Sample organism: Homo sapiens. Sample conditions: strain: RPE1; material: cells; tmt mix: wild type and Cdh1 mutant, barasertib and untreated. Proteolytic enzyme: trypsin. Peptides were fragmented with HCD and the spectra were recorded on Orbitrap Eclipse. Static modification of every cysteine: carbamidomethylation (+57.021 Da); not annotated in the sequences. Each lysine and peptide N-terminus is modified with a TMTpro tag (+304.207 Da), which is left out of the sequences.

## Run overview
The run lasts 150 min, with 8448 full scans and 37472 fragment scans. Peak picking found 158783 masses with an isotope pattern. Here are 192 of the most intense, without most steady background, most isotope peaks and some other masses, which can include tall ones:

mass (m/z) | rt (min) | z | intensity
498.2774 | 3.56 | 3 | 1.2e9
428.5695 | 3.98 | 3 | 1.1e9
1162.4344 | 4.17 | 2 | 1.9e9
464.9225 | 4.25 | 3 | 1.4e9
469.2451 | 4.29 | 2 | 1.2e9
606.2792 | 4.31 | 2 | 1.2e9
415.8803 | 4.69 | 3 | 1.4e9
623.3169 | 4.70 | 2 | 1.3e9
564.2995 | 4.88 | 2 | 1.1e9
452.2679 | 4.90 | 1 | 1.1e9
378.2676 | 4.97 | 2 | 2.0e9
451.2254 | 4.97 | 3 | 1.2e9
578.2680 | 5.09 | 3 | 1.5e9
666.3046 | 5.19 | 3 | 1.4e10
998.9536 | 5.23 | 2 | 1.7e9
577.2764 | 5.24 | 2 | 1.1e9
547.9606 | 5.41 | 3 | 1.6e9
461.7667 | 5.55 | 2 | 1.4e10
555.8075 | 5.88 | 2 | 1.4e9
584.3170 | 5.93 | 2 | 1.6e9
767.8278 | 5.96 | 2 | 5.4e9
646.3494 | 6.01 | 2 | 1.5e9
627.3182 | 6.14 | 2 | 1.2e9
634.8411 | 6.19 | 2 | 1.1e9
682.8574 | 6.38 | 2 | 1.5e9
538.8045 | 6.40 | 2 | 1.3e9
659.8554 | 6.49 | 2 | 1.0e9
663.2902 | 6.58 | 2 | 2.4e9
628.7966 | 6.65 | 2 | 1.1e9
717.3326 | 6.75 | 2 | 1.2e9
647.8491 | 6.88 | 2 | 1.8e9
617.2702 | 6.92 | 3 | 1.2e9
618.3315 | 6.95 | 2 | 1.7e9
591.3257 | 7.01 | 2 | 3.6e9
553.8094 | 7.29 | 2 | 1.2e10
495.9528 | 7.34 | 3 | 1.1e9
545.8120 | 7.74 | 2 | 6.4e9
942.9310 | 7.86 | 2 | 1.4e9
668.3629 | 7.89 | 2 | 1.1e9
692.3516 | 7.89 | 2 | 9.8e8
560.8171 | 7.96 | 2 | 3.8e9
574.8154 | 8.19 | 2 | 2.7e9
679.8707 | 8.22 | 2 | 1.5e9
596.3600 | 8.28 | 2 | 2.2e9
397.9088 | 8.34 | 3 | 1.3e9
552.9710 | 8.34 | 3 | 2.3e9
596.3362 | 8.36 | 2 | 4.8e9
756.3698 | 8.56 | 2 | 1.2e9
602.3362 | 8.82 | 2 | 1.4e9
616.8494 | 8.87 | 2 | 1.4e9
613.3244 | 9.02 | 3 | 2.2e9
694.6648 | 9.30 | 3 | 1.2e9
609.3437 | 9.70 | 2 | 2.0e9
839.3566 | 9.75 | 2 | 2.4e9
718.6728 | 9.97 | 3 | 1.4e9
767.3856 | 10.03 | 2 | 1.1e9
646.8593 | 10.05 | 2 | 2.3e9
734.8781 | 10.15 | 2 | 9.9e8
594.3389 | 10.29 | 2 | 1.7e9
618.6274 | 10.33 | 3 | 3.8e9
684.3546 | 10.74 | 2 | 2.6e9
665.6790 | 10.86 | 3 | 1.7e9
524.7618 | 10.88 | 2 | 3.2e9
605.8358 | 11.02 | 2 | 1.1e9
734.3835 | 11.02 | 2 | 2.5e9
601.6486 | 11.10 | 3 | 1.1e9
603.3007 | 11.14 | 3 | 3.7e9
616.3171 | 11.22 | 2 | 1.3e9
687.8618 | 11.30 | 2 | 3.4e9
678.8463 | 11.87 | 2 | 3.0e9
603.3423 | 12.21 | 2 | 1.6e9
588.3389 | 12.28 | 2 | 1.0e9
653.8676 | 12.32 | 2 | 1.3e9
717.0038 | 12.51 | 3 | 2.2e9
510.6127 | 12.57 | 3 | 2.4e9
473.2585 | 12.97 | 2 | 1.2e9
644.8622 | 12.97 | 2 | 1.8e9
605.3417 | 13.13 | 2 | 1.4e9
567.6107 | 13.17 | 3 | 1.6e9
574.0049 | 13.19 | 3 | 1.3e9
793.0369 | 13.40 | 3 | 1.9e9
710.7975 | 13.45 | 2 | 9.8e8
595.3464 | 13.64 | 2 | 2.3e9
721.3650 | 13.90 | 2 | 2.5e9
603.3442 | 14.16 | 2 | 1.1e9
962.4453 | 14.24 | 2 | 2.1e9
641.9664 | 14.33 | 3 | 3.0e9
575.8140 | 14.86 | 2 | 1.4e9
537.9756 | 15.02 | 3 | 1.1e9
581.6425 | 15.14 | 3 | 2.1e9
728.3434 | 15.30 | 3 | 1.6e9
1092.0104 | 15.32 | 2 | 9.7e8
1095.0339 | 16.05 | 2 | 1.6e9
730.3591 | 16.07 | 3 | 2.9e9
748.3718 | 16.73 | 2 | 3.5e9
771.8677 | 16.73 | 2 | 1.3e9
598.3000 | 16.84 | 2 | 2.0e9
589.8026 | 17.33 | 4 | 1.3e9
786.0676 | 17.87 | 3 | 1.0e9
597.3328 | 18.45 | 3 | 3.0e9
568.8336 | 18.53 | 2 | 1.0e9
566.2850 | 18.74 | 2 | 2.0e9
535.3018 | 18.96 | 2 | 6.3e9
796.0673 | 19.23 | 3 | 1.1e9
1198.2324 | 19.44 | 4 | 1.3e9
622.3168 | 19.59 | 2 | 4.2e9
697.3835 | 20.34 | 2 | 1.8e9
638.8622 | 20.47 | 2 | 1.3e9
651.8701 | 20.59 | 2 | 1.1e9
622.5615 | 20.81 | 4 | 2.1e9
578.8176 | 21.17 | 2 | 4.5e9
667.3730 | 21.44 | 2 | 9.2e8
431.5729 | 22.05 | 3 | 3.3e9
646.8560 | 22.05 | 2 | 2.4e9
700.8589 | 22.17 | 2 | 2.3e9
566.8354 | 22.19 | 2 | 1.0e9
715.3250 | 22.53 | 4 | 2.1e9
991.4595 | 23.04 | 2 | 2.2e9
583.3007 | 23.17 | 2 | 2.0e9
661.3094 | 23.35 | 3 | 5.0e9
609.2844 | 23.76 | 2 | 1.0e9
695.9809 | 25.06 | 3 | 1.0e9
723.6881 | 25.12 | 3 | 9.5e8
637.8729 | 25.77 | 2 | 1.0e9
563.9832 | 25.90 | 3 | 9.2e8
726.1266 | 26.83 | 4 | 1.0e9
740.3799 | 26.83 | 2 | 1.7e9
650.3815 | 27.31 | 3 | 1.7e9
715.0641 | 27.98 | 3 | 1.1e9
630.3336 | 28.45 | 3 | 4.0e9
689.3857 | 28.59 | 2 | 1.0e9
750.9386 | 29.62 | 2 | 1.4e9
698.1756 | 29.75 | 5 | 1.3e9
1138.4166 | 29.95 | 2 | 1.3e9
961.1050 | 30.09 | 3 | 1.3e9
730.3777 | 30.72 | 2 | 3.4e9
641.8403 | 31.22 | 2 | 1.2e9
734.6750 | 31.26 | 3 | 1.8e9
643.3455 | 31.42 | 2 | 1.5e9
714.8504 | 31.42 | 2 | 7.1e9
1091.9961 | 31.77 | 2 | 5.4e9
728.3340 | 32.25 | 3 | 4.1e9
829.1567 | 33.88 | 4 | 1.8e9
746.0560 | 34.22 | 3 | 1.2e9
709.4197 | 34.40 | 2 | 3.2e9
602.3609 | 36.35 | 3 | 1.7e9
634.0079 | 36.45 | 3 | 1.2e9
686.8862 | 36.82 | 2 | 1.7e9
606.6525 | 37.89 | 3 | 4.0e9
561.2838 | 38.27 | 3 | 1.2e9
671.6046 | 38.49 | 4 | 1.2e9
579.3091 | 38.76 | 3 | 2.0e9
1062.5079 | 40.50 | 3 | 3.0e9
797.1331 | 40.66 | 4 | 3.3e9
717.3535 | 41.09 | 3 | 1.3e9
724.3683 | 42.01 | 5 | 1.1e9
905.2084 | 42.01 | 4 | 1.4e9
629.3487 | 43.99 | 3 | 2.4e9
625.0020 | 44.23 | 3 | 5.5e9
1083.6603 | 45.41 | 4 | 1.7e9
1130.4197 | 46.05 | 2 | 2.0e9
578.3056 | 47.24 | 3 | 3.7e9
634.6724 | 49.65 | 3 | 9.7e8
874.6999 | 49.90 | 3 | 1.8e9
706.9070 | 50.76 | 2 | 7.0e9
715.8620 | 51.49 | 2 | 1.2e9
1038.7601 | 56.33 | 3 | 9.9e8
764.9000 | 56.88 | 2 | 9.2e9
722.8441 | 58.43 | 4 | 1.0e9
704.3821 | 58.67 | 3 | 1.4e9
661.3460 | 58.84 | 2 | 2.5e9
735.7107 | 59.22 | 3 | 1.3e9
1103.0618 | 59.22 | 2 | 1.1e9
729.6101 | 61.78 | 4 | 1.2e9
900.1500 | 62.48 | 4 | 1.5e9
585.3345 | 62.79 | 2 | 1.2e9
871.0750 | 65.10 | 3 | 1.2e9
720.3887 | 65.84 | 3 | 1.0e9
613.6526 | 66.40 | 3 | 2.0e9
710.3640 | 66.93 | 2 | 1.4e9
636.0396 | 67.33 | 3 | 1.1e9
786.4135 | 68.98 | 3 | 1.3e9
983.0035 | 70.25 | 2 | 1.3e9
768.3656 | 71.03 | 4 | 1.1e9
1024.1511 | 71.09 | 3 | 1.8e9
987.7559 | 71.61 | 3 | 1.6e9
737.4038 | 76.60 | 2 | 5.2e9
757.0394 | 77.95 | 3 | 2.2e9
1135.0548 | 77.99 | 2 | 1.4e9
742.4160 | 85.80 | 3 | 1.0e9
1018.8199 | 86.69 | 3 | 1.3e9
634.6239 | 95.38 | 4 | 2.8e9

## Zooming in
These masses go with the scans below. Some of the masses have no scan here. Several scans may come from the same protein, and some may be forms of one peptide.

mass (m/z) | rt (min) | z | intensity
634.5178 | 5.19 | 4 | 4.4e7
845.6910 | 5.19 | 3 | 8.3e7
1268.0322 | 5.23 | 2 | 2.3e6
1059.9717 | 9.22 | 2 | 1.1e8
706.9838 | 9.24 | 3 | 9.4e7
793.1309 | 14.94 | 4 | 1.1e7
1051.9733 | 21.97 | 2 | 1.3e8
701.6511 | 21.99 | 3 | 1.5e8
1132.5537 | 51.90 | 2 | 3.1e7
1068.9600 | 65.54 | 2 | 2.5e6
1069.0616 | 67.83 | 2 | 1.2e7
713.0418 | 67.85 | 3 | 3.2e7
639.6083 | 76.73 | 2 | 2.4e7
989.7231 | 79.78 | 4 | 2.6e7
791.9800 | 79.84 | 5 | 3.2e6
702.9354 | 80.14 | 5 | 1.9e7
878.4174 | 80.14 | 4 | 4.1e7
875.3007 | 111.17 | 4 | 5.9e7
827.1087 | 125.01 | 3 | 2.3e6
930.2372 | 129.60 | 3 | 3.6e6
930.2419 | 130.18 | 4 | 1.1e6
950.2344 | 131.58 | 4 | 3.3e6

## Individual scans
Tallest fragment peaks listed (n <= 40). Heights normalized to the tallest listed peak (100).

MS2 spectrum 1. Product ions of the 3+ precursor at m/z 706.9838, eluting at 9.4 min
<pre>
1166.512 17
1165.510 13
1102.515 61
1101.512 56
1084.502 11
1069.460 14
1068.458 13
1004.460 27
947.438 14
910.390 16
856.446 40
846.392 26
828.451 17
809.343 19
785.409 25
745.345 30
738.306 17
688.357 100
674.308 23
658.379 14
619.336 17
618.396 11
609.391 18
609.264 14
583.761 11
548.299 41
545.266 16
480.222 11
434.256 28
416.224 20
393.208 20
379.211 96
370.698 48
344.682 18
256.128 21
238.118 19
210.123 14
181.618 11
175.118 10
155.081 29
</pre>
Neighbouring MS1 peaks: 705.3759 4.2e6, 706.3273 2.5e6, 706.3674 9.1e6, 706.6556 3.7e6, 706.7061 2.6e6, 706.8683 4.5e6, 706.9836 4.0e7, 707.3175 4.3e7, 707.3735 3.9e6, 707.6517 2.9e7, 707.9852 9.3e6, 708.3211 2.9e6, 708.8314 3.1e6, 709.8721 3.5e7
Ranking:
1. ENAS(ph)PAPGTTAEEAM(ox)SR (99%)
From: Large proline-rich protein BAG6 (BAG6, P46379)
What each peak is:
688.357,b4-H3PO4+
1102.515,y11-CH4SO+ iso1
1101.512,y11-CH4SO+
548.299,b2+
856.446,b6-H3PO4+
745.345,y7-CH4SO+
434.256,b1+
1004.460,y10-CH4SO+
846.392,y8-CH4SO+
785.409,b5-H3PO4+
674.308,y6-CH4SO+
256.128,int PGT
416.224,y4-CH4SO+
809.343,y7+
238.118,int PGT-H2O
1166.512,y11+ iso1
619.336,b3+
738.306,y6+
545.266,y5-CH4SO+
910.390,y8+
1069.460,y10+ iso1
609.264,y5+
947.438,y9-CH4SO+
1068.458,y10+
1165.510,y11+
480.222,y4+
175.118,y1+

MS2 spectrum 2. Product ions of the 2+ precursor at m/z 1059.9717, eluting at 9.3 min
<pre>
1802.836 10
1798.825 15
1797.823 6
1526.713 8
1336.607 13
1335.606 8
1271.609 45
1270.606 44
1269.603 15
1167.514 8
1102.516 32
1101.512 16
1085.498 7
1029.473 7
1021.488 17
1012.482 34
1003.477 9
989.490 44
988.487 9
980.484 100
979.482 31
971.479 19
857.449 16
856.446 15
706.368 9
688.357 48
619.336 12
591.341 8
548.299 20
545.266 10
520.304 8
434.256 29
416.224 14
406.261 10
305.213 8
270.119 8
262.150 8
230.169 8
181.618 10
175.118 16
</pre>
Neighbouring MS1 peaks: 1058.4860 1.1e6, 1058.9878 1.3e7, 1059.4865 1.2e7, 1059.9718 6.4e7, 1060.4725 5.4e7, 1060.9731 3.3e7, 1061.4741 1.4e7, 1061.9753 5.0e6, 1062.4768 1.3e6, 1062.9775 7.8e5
Ranking:
1. ENAS(ph)PAPGTTAEEAM(ox)SR (35%)
2. ENASPAPGT(ph)TAEEAM(ox)SR (25%)
3. ENASPAPGTT(ph)AEEAM(ox)SR (25%)
4. ENASPAPGTTAEEAM(ox)S(ph)R (5%)
Same sequence; the site is what is uncertain.
From: Large proline-rich protein BAG6 (BAG6, P46379)
What each peak is for the first candidate:
688.357,b4-H3PO4+
434.256,b1+
548.299,b2+
1101.512,y11-CH4SO+
175.118,y1+
1269.603,y13-CH4SO+
856.446,b6-H3PO4+
416.224,y4-CH4SO+
619.336,b3+
545.266,y5-CH4SO+
406.261,a1+
262.150,y2+
305.213,whole tag
591.341,a3+
520.304,a2+

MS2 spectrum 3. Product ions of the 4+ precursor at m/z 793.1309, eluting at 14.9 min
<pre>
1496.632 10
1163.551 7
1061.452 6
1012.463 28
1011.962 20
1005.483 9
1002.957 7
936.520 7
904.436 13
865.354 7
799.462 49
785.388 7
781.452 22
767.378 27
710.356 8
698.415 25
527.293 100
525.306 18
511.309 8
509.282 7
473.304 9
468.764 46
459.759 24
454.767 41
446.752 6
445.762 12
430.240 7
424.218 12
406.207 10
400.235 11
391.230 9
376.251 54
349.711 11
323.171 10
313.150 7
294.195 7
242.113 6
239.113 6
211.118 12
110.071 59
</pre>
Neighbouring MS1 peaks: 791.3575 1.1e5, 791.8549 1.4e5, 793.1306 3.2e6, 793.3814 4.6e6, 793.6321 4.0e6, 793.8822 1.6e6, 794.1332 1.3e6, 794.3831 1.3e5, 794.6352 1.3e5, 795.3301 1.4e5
Ranking:
1. APPQTHLPSGASSGTGSASATHGGGS(ph)PPGTR (90%)
From: Large proline-rich protein BAG6 (BAG6, P46379)
What each peak is:
527.293,y5+
110.071,immonium H
376.251,b1+
799.462,b5+
468.764,b6++
1012.463,y24-H3PO4++ iso1
767.378,y9-H3PO4+
698.415,b4+
459.759,b6-H2O++
781.452,b5-H2O+
1011.962,y24-H3PO4++
525.306,b7++
904.436,y10-H3PO4+
424.218,int PPQT
211.118,int TH-CO
323.171,int PPQ
473.304,b2+
1005.483,y11-H3PO4+
710.356,y8-H3PO4+
865.354,y9+
430.240,y4+
313.150,int PSGA
1163.551,y13-H3PO4+
509.282,y5-H2O+
936.520,b6+
239.113,int TH
242.113,int PSG

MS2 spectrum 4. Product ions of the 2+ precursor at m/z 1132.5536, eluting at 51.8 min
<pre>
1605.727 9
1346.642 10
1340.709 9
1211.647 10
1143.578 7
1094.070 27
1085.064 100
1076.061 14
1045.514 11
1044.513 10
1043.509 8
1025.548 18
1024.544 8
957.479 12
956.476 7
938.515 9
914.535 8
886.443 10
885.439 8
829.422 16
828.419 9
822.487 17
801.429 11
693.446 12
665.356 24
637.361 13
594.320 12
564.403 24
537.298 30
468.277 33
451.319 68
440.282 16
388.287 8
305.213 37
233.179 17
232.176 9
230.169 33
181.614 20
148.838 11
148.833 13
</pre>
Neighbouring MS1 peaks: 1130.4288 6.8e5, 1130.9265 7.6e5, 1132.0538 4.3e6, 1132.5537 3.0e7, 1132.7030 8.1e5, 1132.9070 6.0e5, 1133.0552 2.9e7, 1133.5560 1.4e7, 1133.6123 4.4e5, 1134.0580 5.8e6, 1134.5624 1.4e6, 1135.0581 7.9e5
Ranking:
1. YS(ph)GAYGASVSDEELK (99%)
From: MICOS complex subunit MIC19 (CHCHD3, Q9NX63)
What each peak is:
451.319,y1+
305.213,whole tag
468.277,b1+
537.298,b2-H3PO4+
665.356,b4-H3PO4+
564.403,y2+
822.487,y4+
440.282,a1+
594.320,b3-H3PO4+
693.446,y3+
1045.514,b8-H3PO4+ iso2
1044.513,b8-H3PO4+ iso1
828.419,b5-H3PO4+
885.439,b6-H3PO4+
1024.544,y6+
1043.509,b8-H3PO4+
956.476,b7-H3PO4+

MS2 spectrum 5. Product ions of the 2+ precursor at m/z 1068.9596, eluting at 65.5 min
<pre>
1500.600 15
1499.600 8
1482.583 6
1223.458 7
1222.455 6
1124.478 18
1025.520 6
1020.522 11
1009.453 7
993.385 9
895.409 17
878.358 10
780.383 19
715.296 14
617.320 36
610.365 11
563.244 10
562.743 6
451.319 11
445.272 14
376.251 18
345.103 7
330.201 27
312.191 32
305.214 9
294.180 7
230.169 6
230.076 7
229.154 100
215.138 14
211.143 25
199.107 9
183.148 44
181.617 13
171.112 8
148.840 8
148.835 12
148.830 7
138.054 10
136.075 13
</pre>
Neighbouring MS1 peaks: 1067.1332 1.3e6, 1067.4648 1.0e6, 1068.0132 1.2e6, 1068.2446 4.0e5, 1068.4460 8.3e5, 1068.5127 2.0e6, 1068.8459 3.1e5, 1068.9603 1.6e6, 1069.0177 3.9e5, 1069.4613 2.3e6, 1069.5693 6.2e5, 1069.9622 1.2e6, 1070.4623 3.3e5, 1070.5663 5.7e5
Ranking:
1. AS(ph)GDYDNDCTNPITPL (99%)
From: WD repeat-containing protein 48 (WDR48, Q8TAF3)
What each peak is:
229.154,y2+
617.320,b4-H3PO4+
312.191,y3-H2O+
330.201,y3+
211.143,y2-H2O+
780.383,b5-H3PO4+
1124.478,b8-H3PO4+
376.251,b1+
895.409,b6-H3PO4+
715.296,b4+
215.138,int IT
445.272,b2-H3PO4+
136.075,immonium Y
878.358,b5+
993.385,b6+
305.214,whole tag
199.107,int TP
171.112,int TP-CO
1499.600,b11-H3PO4+
1223.458,b8+ iso1
1009.453,b7-H3PO4+
230.076,int DN
345.103,int DND
1222.455,b8+

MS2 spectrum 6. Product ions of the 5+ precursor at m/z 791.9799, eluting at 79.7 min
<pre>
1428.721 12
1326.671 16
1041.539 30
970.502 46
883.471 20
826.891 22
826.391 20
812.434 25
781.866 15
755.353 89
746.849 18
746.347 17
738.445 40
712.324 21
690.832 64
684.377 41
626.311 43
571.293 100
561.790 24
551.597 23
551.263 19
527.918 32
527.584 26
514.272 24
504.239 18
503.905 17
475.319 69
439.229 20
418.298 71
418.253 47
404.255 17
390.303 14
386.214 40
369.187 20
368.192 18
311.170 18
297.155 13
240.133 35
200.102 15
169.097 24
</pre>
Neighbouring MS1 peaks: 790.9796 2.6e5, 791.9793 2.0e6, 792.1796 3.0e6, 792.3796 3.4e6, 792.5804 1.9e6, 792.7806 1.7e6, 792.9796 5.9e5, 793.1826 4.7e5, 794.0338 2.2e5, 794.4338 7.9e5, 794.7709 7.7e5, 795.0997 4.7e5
Ranking:
1. IGPPS(ph)PGDDEEEAAAAAGAPAAAGATGDLASAQLGGAPNR (90%)
From: Transcription factor Sp3 (SP3, Q02447)
What each peak is:
571.293,y6+
418.298,b1+
475.319,b2+
970.502,y10+
684.377,y7+
738.445,b5-H3PO4+
386.214,y3+
240.133,int APA
1041.539,y11+
812.434,y8+
514.272,y5+
169.097,int AP
883.471,y9+
369.187,y3-NH3+
439.229,int PAAAGA
311.170,int APAA
368.192,int PAAAG
1326.671,y14+
200.102,int AQ
390.303,a1+
297.155,int AGAP

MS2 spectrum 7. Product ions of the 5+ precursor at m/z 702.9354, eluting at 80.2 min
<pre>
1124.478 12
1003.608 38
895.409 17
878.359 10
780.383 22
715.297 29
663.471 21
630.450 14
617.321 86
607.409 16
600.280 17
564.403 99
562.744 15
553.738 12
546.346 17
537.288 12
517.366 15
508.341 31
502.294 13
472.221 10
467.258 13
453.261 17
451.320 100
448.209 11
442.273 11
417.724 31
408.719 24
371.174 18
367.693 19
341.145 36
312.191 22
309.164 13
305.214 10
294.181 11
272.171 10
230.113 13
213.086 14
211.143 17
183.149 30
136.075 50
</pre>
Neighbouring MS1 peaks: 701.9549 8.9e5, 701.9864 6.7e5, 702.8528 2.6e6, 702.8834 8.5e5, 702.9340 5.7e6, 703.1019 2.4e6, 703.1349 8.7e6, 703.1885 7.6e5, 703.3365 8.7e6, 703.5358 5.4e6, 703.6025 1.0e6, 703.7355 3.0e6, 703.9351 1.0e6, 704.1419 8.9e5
Ranking:
1. AS(ph)GDYDNDCTNPITPLCTQPDQVIK (90%)
From: WD repeat-containing protein 48 (WDR48, Q8TAF3)
What each peak is:
451.320,y1+
564.403,y2+
617.321,b4-H3PO4+
136.075,immonium Y
1003.608,y6+
341.145,int QPD
183.149,int PI-CO
715.297,b4+
312.191,int PIT
780.383,b5-H3PO4+
663.471,y3+
371.174,int PLC
895.409,b6-H3PO4+
600.280,int PLCTQ
211.143,int PI
213.086,int PD
230.113,int TQ
502.294,b3-H3PO4+
1124.478,b8-H3PO4+
294.181,int PIT-H2O
878.359,b5+
305.214,whole tag
472.221,int TPLC

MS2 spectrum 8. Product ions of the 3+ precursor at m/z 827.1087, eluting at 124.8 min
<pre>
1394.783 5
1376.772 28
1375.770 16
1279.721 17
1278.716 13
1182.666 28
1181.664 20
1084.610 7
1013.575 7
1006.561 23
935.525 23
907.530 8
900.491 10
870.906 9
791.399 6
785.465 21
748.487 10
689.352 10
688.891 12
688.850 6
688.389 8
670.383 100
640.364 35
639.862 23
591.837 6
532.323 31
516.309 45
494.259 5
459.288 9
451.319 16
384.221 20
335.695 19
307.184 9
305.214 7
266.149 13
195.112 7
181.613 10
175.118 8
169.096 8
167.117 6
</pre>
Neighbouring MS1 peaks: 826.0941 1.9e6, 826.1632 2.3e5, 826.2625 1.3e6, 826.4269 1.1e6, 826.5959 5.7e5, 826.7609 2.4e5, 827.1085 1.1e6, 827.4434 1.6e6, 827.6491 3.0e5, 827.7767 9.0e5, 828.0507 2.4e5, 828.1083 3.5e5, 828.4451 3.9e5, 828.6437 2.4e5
Ranking:
1. PGGPGPPAAPPPALDALS(ph)PFLR (99%)
From: Nck-associated protein 5-like (NCKAP5L, Q9HCH0)
What each peak is:
670.383,b5+
516.309,b3+
640.364,y12-H3PO4++ iso1
532.323,y4+
1182.666,b11-H2O+
935.525,b8+
639.862,y12-H3PO4++
1006.561,b9+
785.465,y7-H3PO4+
1181.664,y11-H3PO4+
1279.721,y12-H3PO4+ iso1
1375.770,y13-H3PO4+
266.149,int PPA
1278.716,y12-H3PO4+
688.891,y13-H3PO4++ iso1
689.352,y12++ iso1
900.491,y8-H3PO4+
459.288,b2+
175.118,y1+
907.530,a8+
169.096,int PA
688.389,y13-H3PO4++
1084.610,y10-H3PO4+
195.112,int PP
305.214,whole tag
1013.575,y9-H3PO4+
688.850,y12++
167.117,int PP-CO
494.259,int PPALD

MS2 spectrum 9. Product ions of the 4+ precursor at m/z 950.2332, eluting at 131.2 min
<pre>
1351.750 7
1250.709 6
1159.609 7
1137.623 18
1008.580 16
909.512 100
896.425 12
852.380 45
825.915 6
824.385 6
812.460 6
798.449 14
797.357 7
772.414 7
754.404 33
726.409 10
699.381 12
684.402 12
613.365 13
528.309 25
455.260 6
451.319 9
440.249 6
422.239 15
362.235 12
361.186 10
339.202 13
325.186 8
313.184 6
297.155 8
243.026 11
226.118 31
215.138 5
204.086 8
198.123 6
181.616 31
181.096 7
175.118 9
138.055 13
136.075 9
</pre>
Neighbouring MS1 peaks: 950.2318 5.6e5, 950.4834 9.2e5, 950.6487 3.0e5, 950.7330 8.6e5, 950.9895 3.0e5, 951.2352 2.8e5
Ranking:
1. GPS(ph)PEPPPS(ph)PLQVPTYPQLTLEVPQAPEVLR (75%)
2. GPS(ph)PEPPPSPLQVPT(ph)YPQLTLEVPQAPEVLR (10%)
3. GPS(ph)PEPPPSPLQVPTY(ph)PQLTLEVPQAPEVLR (5%)
Same sequence; the site is what is uncertain.
From: Nck-associated protein 5-like (NCKAP5L, Q9HCH0)
What each peak is for the first candidate:
909.512,y8+
852.380,b5+
754.404,b5-H3PO4+
226.118,int PQ
528.309,b3-H3PO4+
1137.623,y10+
1008.580,y9+
339.202,int PLQ
613.365,y5+
362.235,b1+
684.402,y6+
136.075,immonium Y
175.118,y1+
325.186,int QVP
297.155,int PQA
1351.750,y12+
198.123,int PQ-CO
1250.709,y11+
824.385,a5+
812.460,y7+
455.260,y8++
440.249,int PQLT
215.138,int LT

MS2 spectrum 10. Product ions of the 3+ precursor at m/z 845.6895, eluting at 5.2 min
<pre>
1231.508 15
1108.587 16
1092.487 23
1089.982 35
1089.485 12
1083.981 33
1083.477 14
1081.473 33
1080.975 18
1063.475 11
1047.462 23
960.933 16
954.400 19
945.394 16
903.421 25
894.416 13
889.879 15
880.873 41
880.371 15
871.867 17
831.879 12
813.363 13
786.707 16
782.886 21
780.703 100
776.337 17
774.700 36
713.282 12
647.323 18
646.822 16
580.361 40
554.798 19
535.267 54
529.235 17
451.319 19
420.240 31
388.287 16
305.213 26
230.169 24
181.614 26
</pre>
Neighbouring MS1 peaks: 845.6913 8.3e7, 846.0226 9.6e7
Ranking:
1. DDGS(ph)DRDS(ph)DREQDEK (99%)
From: Translocation protein SEC63 homolog (SEC63, Q9UGP8)
What each peak is:
535.267,b2+
580.361,y2+
420.240,b1+
305.213,whole tag
1047.462,b7-H3PO4+
554.798,y6++
451.319,y1+
647.323,y8-H3PO4++ iso1
529.235,int DREQ
776.337,b5-H3PO4+
1108.587,y6+
646.822,y8-H3PO4++
880.371,y11-NH3++

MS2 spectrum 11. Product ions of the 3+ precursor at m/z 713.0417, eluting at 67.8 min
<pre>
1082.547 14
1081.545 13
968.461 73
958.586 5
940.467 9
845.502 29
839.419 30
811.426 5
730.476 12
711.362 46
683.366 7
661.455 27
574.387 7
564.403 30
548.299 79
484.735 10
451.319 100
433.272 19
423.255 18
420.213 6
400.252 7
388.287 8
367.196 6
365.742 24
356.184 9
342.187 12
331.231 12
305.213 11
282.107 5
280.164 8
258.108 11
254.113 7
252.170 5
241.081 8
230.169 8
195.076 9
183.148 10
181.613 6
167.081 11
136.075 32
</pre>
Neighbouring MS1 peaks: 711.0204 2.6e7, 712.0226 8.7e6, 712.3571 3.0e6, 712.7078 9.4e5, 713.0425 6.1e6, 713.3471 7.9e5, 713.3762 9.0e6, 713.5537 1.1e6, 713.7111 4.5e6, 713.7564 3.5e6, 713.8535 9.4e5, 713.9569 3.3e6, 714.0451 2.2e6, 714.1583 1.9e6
Ranking:
1. QDYQEILDS(ph)PIK (99%)
From: Solute carrier family 35 member G2 (SLC35G2, Q8TBE7)
What each peak is:
451.319,y1+
548.299,b2+
968.461,b5+
711.362,b3+
136.075,immonium Y
839.419,b4+
564.403,y2+
845.502,y5-H3PO4+
661.455,y3+
365.742,y4-H3PO4++
433.272,b1+
423.255,y5-H3PO4++
1082.547,b6+ iso1
1081.545,b6+
331.231,y3++
730.476,y4-H3PO4+
258.108,int QE
305.213,whole tag
940.467,a5+
683.366,a3+
958.586,y6-H3PO4+
811.426,y4-NH3+

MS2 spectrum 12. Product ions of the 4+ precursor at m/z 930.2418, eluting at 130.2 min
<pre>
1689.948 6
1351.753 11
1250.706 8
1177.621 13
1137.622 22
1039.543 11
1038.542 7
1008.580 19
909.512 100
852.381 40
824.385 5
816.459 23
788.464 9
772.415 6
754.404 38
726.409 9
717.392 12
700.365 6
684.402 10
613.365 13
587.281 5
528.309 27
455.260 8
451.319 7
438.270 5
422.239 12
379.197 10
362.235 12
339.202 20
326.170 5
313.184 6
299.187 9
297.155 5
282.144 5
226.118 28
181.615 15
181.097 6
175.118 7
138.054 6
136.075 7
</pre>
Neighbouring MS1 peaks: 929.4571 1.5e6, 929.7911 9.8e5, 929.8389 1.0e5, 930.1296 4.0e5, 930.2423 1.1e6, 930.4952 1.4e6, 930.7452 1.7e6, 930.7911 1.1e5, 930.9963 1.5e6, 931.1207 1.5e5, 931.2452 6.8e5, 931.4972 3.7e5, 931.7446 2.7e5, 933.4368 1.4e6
Ranking:
1. GPS(ph)PEPPPSPLQVPTYPQLTLEVPQAPEVLR (90%)
From: Nck-associated protein 5-like (NCKAP5L, Q9HCH0)
What each peak is:
909.512,y8+
852.381,b5+
754.404,b5-H3PO4+
226.118,int PQ
528.309,b3-H3PO4+
1137.622,y10+
339.202,int PLQ
1008.580,y9+
613.365,y5+
362.235,b1+
1351.753,y12+
684.402,y6+
379.197,int PPPS
1250.706,y11+
455.260,y8++
136.075,immonium Y
175.118,y1+
1689.948,y15+
700.365,int PTYPQL
326.170,int EVP
297.155,int PQA
587.281,int PTYPQ
824.385,a5+
438.270,int PLQV
282.144,int PPS

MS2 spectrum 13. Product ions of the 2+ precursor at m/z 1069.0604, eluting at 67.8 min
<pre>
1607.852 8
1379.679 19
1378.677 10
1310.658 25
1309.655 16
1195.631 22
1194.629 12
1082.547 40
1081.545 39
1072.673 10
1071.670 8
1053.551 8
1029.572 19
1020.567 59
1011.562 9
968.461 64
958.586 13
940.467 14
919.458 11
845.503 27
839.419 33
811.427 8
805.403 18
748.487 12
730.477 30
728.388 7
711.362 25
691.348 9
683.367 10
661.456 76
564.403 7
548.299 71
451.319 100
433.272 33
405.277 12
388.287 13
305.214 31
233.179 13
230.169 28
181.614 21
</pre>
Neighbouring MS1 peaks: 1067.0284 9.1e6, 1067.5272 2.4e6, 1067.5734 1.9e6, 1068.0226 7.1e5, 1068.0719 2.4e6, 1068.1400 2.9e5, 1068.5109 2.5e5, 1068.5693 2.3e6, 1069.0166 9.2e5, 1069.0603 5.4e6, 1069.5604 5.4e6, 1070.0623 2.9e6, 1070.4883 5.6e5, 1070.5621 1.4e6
The same neutral mass as scan 11, at another charge and at about the same time. Shared peaks include that scan's b2+, b3+, b4+, b5+, b6+, y1+, y2+ and y3+.
Ranking:
1. QDYQEILDS(ph)PIK (99%)
From: Solute carrier family 35 member G2 (SLC35G2, Q8TBE7)
What each peak is:
451.319,y1+
661.456,y3+
548.299,b2+
968.461,b5+
1082.547,b6+ iso1
1081.545,b6+
839.419,b4+
433.272,b1+
305.214,whole tag
730.477,y4-H3PO4+
845.503,y5-H3PO4+
711.362,b3+
1309.655,b8+
940.467,a5+
958.586,y6-H3PO4+
1194.629,b7+
405.277,a1+
1378.677,b9-H3PO4+
683.367,a3+
1053.551,a6+
1071.670,y7-H3PO4+
811.427,y4-NH3+
564.403,y2+

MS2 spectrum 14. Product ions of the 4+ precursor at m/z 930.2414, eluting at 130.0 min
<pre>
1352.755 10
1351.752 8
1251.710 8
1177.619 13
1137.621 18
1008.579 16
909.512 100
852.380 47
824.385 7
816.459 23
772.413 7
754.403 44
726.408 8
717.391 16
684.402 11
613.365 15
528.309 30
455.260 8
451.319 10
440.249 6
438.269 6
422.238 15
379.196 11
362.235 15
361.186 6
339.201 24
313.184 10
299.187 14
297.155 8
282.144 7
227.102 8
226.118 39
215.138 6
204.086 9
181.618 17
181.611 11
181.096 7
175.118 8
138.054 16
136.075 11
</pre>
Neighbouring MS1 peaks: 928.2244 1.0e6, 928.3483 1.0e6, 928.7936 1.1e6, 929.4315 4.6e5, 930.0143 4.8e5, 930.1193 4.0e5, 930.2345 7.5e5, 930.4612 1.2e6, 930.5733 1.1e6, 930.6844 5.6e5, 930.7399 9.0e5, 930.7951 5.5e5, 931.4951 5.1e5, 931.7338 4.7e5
The same precursor as scan 12 and at about the same time. Recurring here: that scan's y1+, y5+, y6+, y8+, y8++, y9+, y10+ and y12+.
Ranking:
1. GPS(ph)PEPPPSPLQVPTYPQLTLEVPQAPEVLR (90%)
From: Nck-associated protein 5-like (NCKAP5L, Q9HCH0)
What each peak is:
909.512,y8+
852.380,b5+
754.403,b5-H3PO4+
226.118,int PQ
528.309,b3-H3PO4+
339.201,int PLQ
1137.621,y10+
1008.579,y9+
362.235,b1+
613.365,y5+
136.075,immonium Y
379.196,int PPPS
684.402,y6+
1352.755,y12+ iso1
227.102,int PE
1351.752,y12+
455.260,y8++
297.155,int PQA
175.118,y1+
824.385,a5+
282.144,int PPS
440.249,int PQLT
215.138,int LT
438.269,int PLQV

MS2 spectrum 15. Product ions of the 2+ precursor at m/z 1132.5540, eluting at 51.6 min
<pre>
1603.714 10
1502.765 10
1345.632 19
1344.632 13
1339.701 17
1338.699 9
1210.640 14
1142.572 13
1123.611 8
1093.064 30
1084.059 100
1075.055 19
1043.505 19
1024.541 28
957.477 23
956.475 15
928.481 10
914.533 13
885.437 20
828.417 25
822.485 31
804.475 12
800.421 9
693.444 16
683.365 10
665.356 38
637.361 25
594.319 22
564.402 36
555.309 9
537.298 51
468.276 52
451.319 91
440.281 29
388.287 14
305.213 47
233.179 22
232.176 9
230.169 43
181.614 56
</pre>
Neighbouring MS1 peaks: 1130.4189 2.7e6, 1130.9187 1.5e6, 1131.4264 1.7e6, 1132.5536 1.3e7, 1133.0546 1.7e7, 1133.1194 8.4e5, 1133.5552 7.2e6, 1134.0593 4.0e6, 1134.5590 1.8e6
Same precursor as scan 4 and at about the same time. Recurring here: scan 4's b1+, y1+, y2+, y3+, y4+ and y6+.
Ranking:
1. YS(ph)GAYGASVSDEELK (99%)
From: MICOS complex subunit MIC19 (CHCHD3, Q9NX63)
What each peak is:
451.319,y1+
468.276,b1+
537.298,b2-H3PO4+
305.213,whole tag
665.356,b4-H3PO4+
564.402,y2+
822.485,y4+
440.281,a1+
1024.541,y6+
828.417,b5-H3PO4+
594.319,b3-H3PO4+
885.437,b6-H3PO4+
1043.505,b8-H3PO4+
1345.632,b11-H3PO4+ iso1
693.444,y3+
956.475,b7-H3PO4+
1210.640,y8+
1344.632,b11-H3PO4+
1142.572,b9-H3PO4+
804.475,y4-H2O+
1338.699,y10+
1123.611,y7+

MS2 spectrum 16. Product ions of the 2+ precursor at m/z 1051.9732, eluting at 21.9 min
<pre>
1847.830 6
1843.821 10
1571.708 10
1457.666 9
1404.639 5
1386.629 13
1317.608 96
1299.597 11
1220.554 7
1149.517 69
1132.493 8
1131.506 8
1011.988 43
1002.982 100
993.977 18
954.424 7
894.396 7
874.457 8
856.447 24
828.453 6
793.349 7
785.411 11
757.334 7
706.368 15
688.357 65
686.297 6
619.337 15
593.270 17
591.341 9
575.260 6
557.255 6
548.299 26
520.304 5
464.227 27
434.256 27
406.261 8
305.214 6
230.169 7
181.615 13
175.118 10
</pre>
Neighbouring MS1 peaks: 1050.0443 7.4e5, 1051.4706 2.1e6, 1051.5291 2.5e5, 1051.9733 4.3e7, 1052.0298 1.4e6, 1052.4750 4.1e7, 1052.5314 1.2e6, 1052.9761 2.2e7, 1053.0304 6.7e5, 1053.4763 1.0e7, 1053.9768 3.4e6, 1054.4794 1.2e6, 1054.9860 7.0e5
Compared with scan 1, this peptide measures about 16.00 Da lighter. The peaks in common include that scan's b1+, b2+, b3+ and y1+. Shifted by that mass: scan 1's y4+ to 464.227, y5+ to 593.270, y7+ to 793.349, y8+ to 894.396, y11+ to 1149.517.
Ranking:
1. ENAS(ph)PAPGTTAEEAMSR (99%)
From: Large proline-rich protein BAG6 (BAG6, P46379)
What each peak is:
1002.982,parent-H3PO4++
1317.608,y13+
1149.517,y11+
688.357,b4-H3PO4+
434.256,b1+
464.227,y4+
548.299,b2+
856.447,b6-H3PO4+
593.270,y5+
619.337,b3+
1386.629,y14-H3PO4+
1299.597,y13-H2O+
785.411,b5-H3PO4+
1571.708,y16-H3PO4+
175.118,y1+
1457.666,y15-H3PO4+
591.341,a3+
1131.506,y11-H2O+
406.261,a1+
1132.493,y11-NH3+
894.396,y8+
793.349,y7+
1220.554,y12+
954.424,b6+
557.255,int PGTTAE
305.214,whole tag
575.260,y11++
520.304,a2+

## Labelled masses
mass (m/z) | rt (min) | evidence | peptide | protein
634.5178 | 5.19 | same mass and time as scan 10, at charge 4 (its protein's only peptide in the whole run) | DDGS(ph)DRDS(ph)DREQDEK | SEC63 (rests on one peptide)
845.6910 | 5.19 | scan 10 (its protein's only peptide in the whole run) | DDGS(ph)DRDS(ph)DREQDEK | SEC63 (rests on one peptide)
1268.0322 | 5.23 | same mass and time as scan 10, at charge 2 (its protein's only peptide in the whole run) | DDGS(ph)DRDS(ph)DREQDEK | SEC63 (rests on one peptide)
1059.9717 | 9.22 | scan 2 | ENAS(ph)PAPGTTAEEAM(ox)SR (site uncertain) | BAG6
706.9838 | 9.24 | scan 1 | ENAS(ph)PAPGTTAEEAM(ox)SR | BAG6
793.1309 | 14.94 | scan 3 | APPQTHLPSGASSGTGSASATHGGGS(ph)PPGTR | BAG6
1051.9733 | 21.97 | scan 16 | ENAS(ph)PAPGTTAEEAMSR | BAG6
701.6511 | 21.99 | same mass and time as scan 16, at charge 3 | ENAS(ph)PAPGTTAEEAMSR | BAG6
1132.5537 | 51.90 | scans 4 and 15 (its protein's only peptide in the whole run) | YS(ph)GAYGASVSDEELK | CHCHD3 (rests on one peptide)
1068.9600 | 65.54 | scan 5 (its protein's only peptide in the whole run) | AS(ph)GDYDNDCTNPITPL | WDR48 (rests on one peptide)
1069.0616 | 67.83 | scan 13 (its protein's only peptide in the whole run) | QDYQEILDS(ph)PIK | SLC35G2 (rests on one peptide)
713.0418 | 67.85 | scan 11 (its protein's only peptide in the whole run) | QDYQEILDS(ph)PIK | SLC35G2 (rests on one peptide)
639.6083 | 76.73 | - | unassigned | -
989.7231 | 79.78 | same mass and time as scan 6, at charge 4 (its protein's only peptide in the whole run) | IGPPS(ph)PGDDEEEAAAAAGAPAAAGATGDLASAQLGGAPNR | SP3 (rests on one peptide)
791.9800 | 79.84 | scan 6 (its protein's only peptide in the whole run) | IGPPS(ph)PGDDEEEAAAAAGAPAAAGATGDLASAQLGGAPNR | SP3 (rests on one peptide)
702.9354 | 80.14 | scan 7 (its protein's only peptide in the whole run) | AS(ph)GDYDNDCTNPITPLCTQPDQVIK | WDR48 (rests on one peptide)
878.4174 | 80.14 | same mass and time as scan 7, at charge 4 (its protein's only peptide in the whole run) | AS(ph)GDYDNDCTNPITPLCTQPDQVIK | WDR48 (rests on one peptide)
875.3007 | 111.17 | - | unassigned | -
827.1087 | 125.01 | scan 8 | PGGPGPPAAPPPALDALS(ph)PFLR | NCKAP5L
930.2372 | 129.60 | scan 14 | GPS(ph)PEPPPSPLQVPTYPQLTLEVPQAPEVLR | NCKAP5L
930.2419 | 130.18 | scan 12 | GPS(ph)PEPPPSPLQVPTYPQLTLEVPQAPEVLR | NCKAP5L
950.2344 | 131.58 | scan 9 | GPS(ph)PEPPPS(ph)PLQVPTYPQLTLEVPQAPEVLR (site uncertain) | NCKAP5L

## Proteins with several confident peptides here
- Scans 1, 2, 3 and 16: 2 peptides of Large proline-rich protein BAG6 (BAG6, P46379). These scans cover residues 88-118 and 970-986 of its 1132 residues.
- Scans 5 and 7: 2 peptides of WD repeat-containing protein 48 (WDR48, Q8TAF3). These scans cover residues 334-358 of its 677 residues.
- Scans 8, 9, 12 and 14: 2 peptides of Nck-associated protein 5-like (NCKAP5L, Q9HCH0). These scans cover residues 164-185 and 569-599 of its 1334 residues.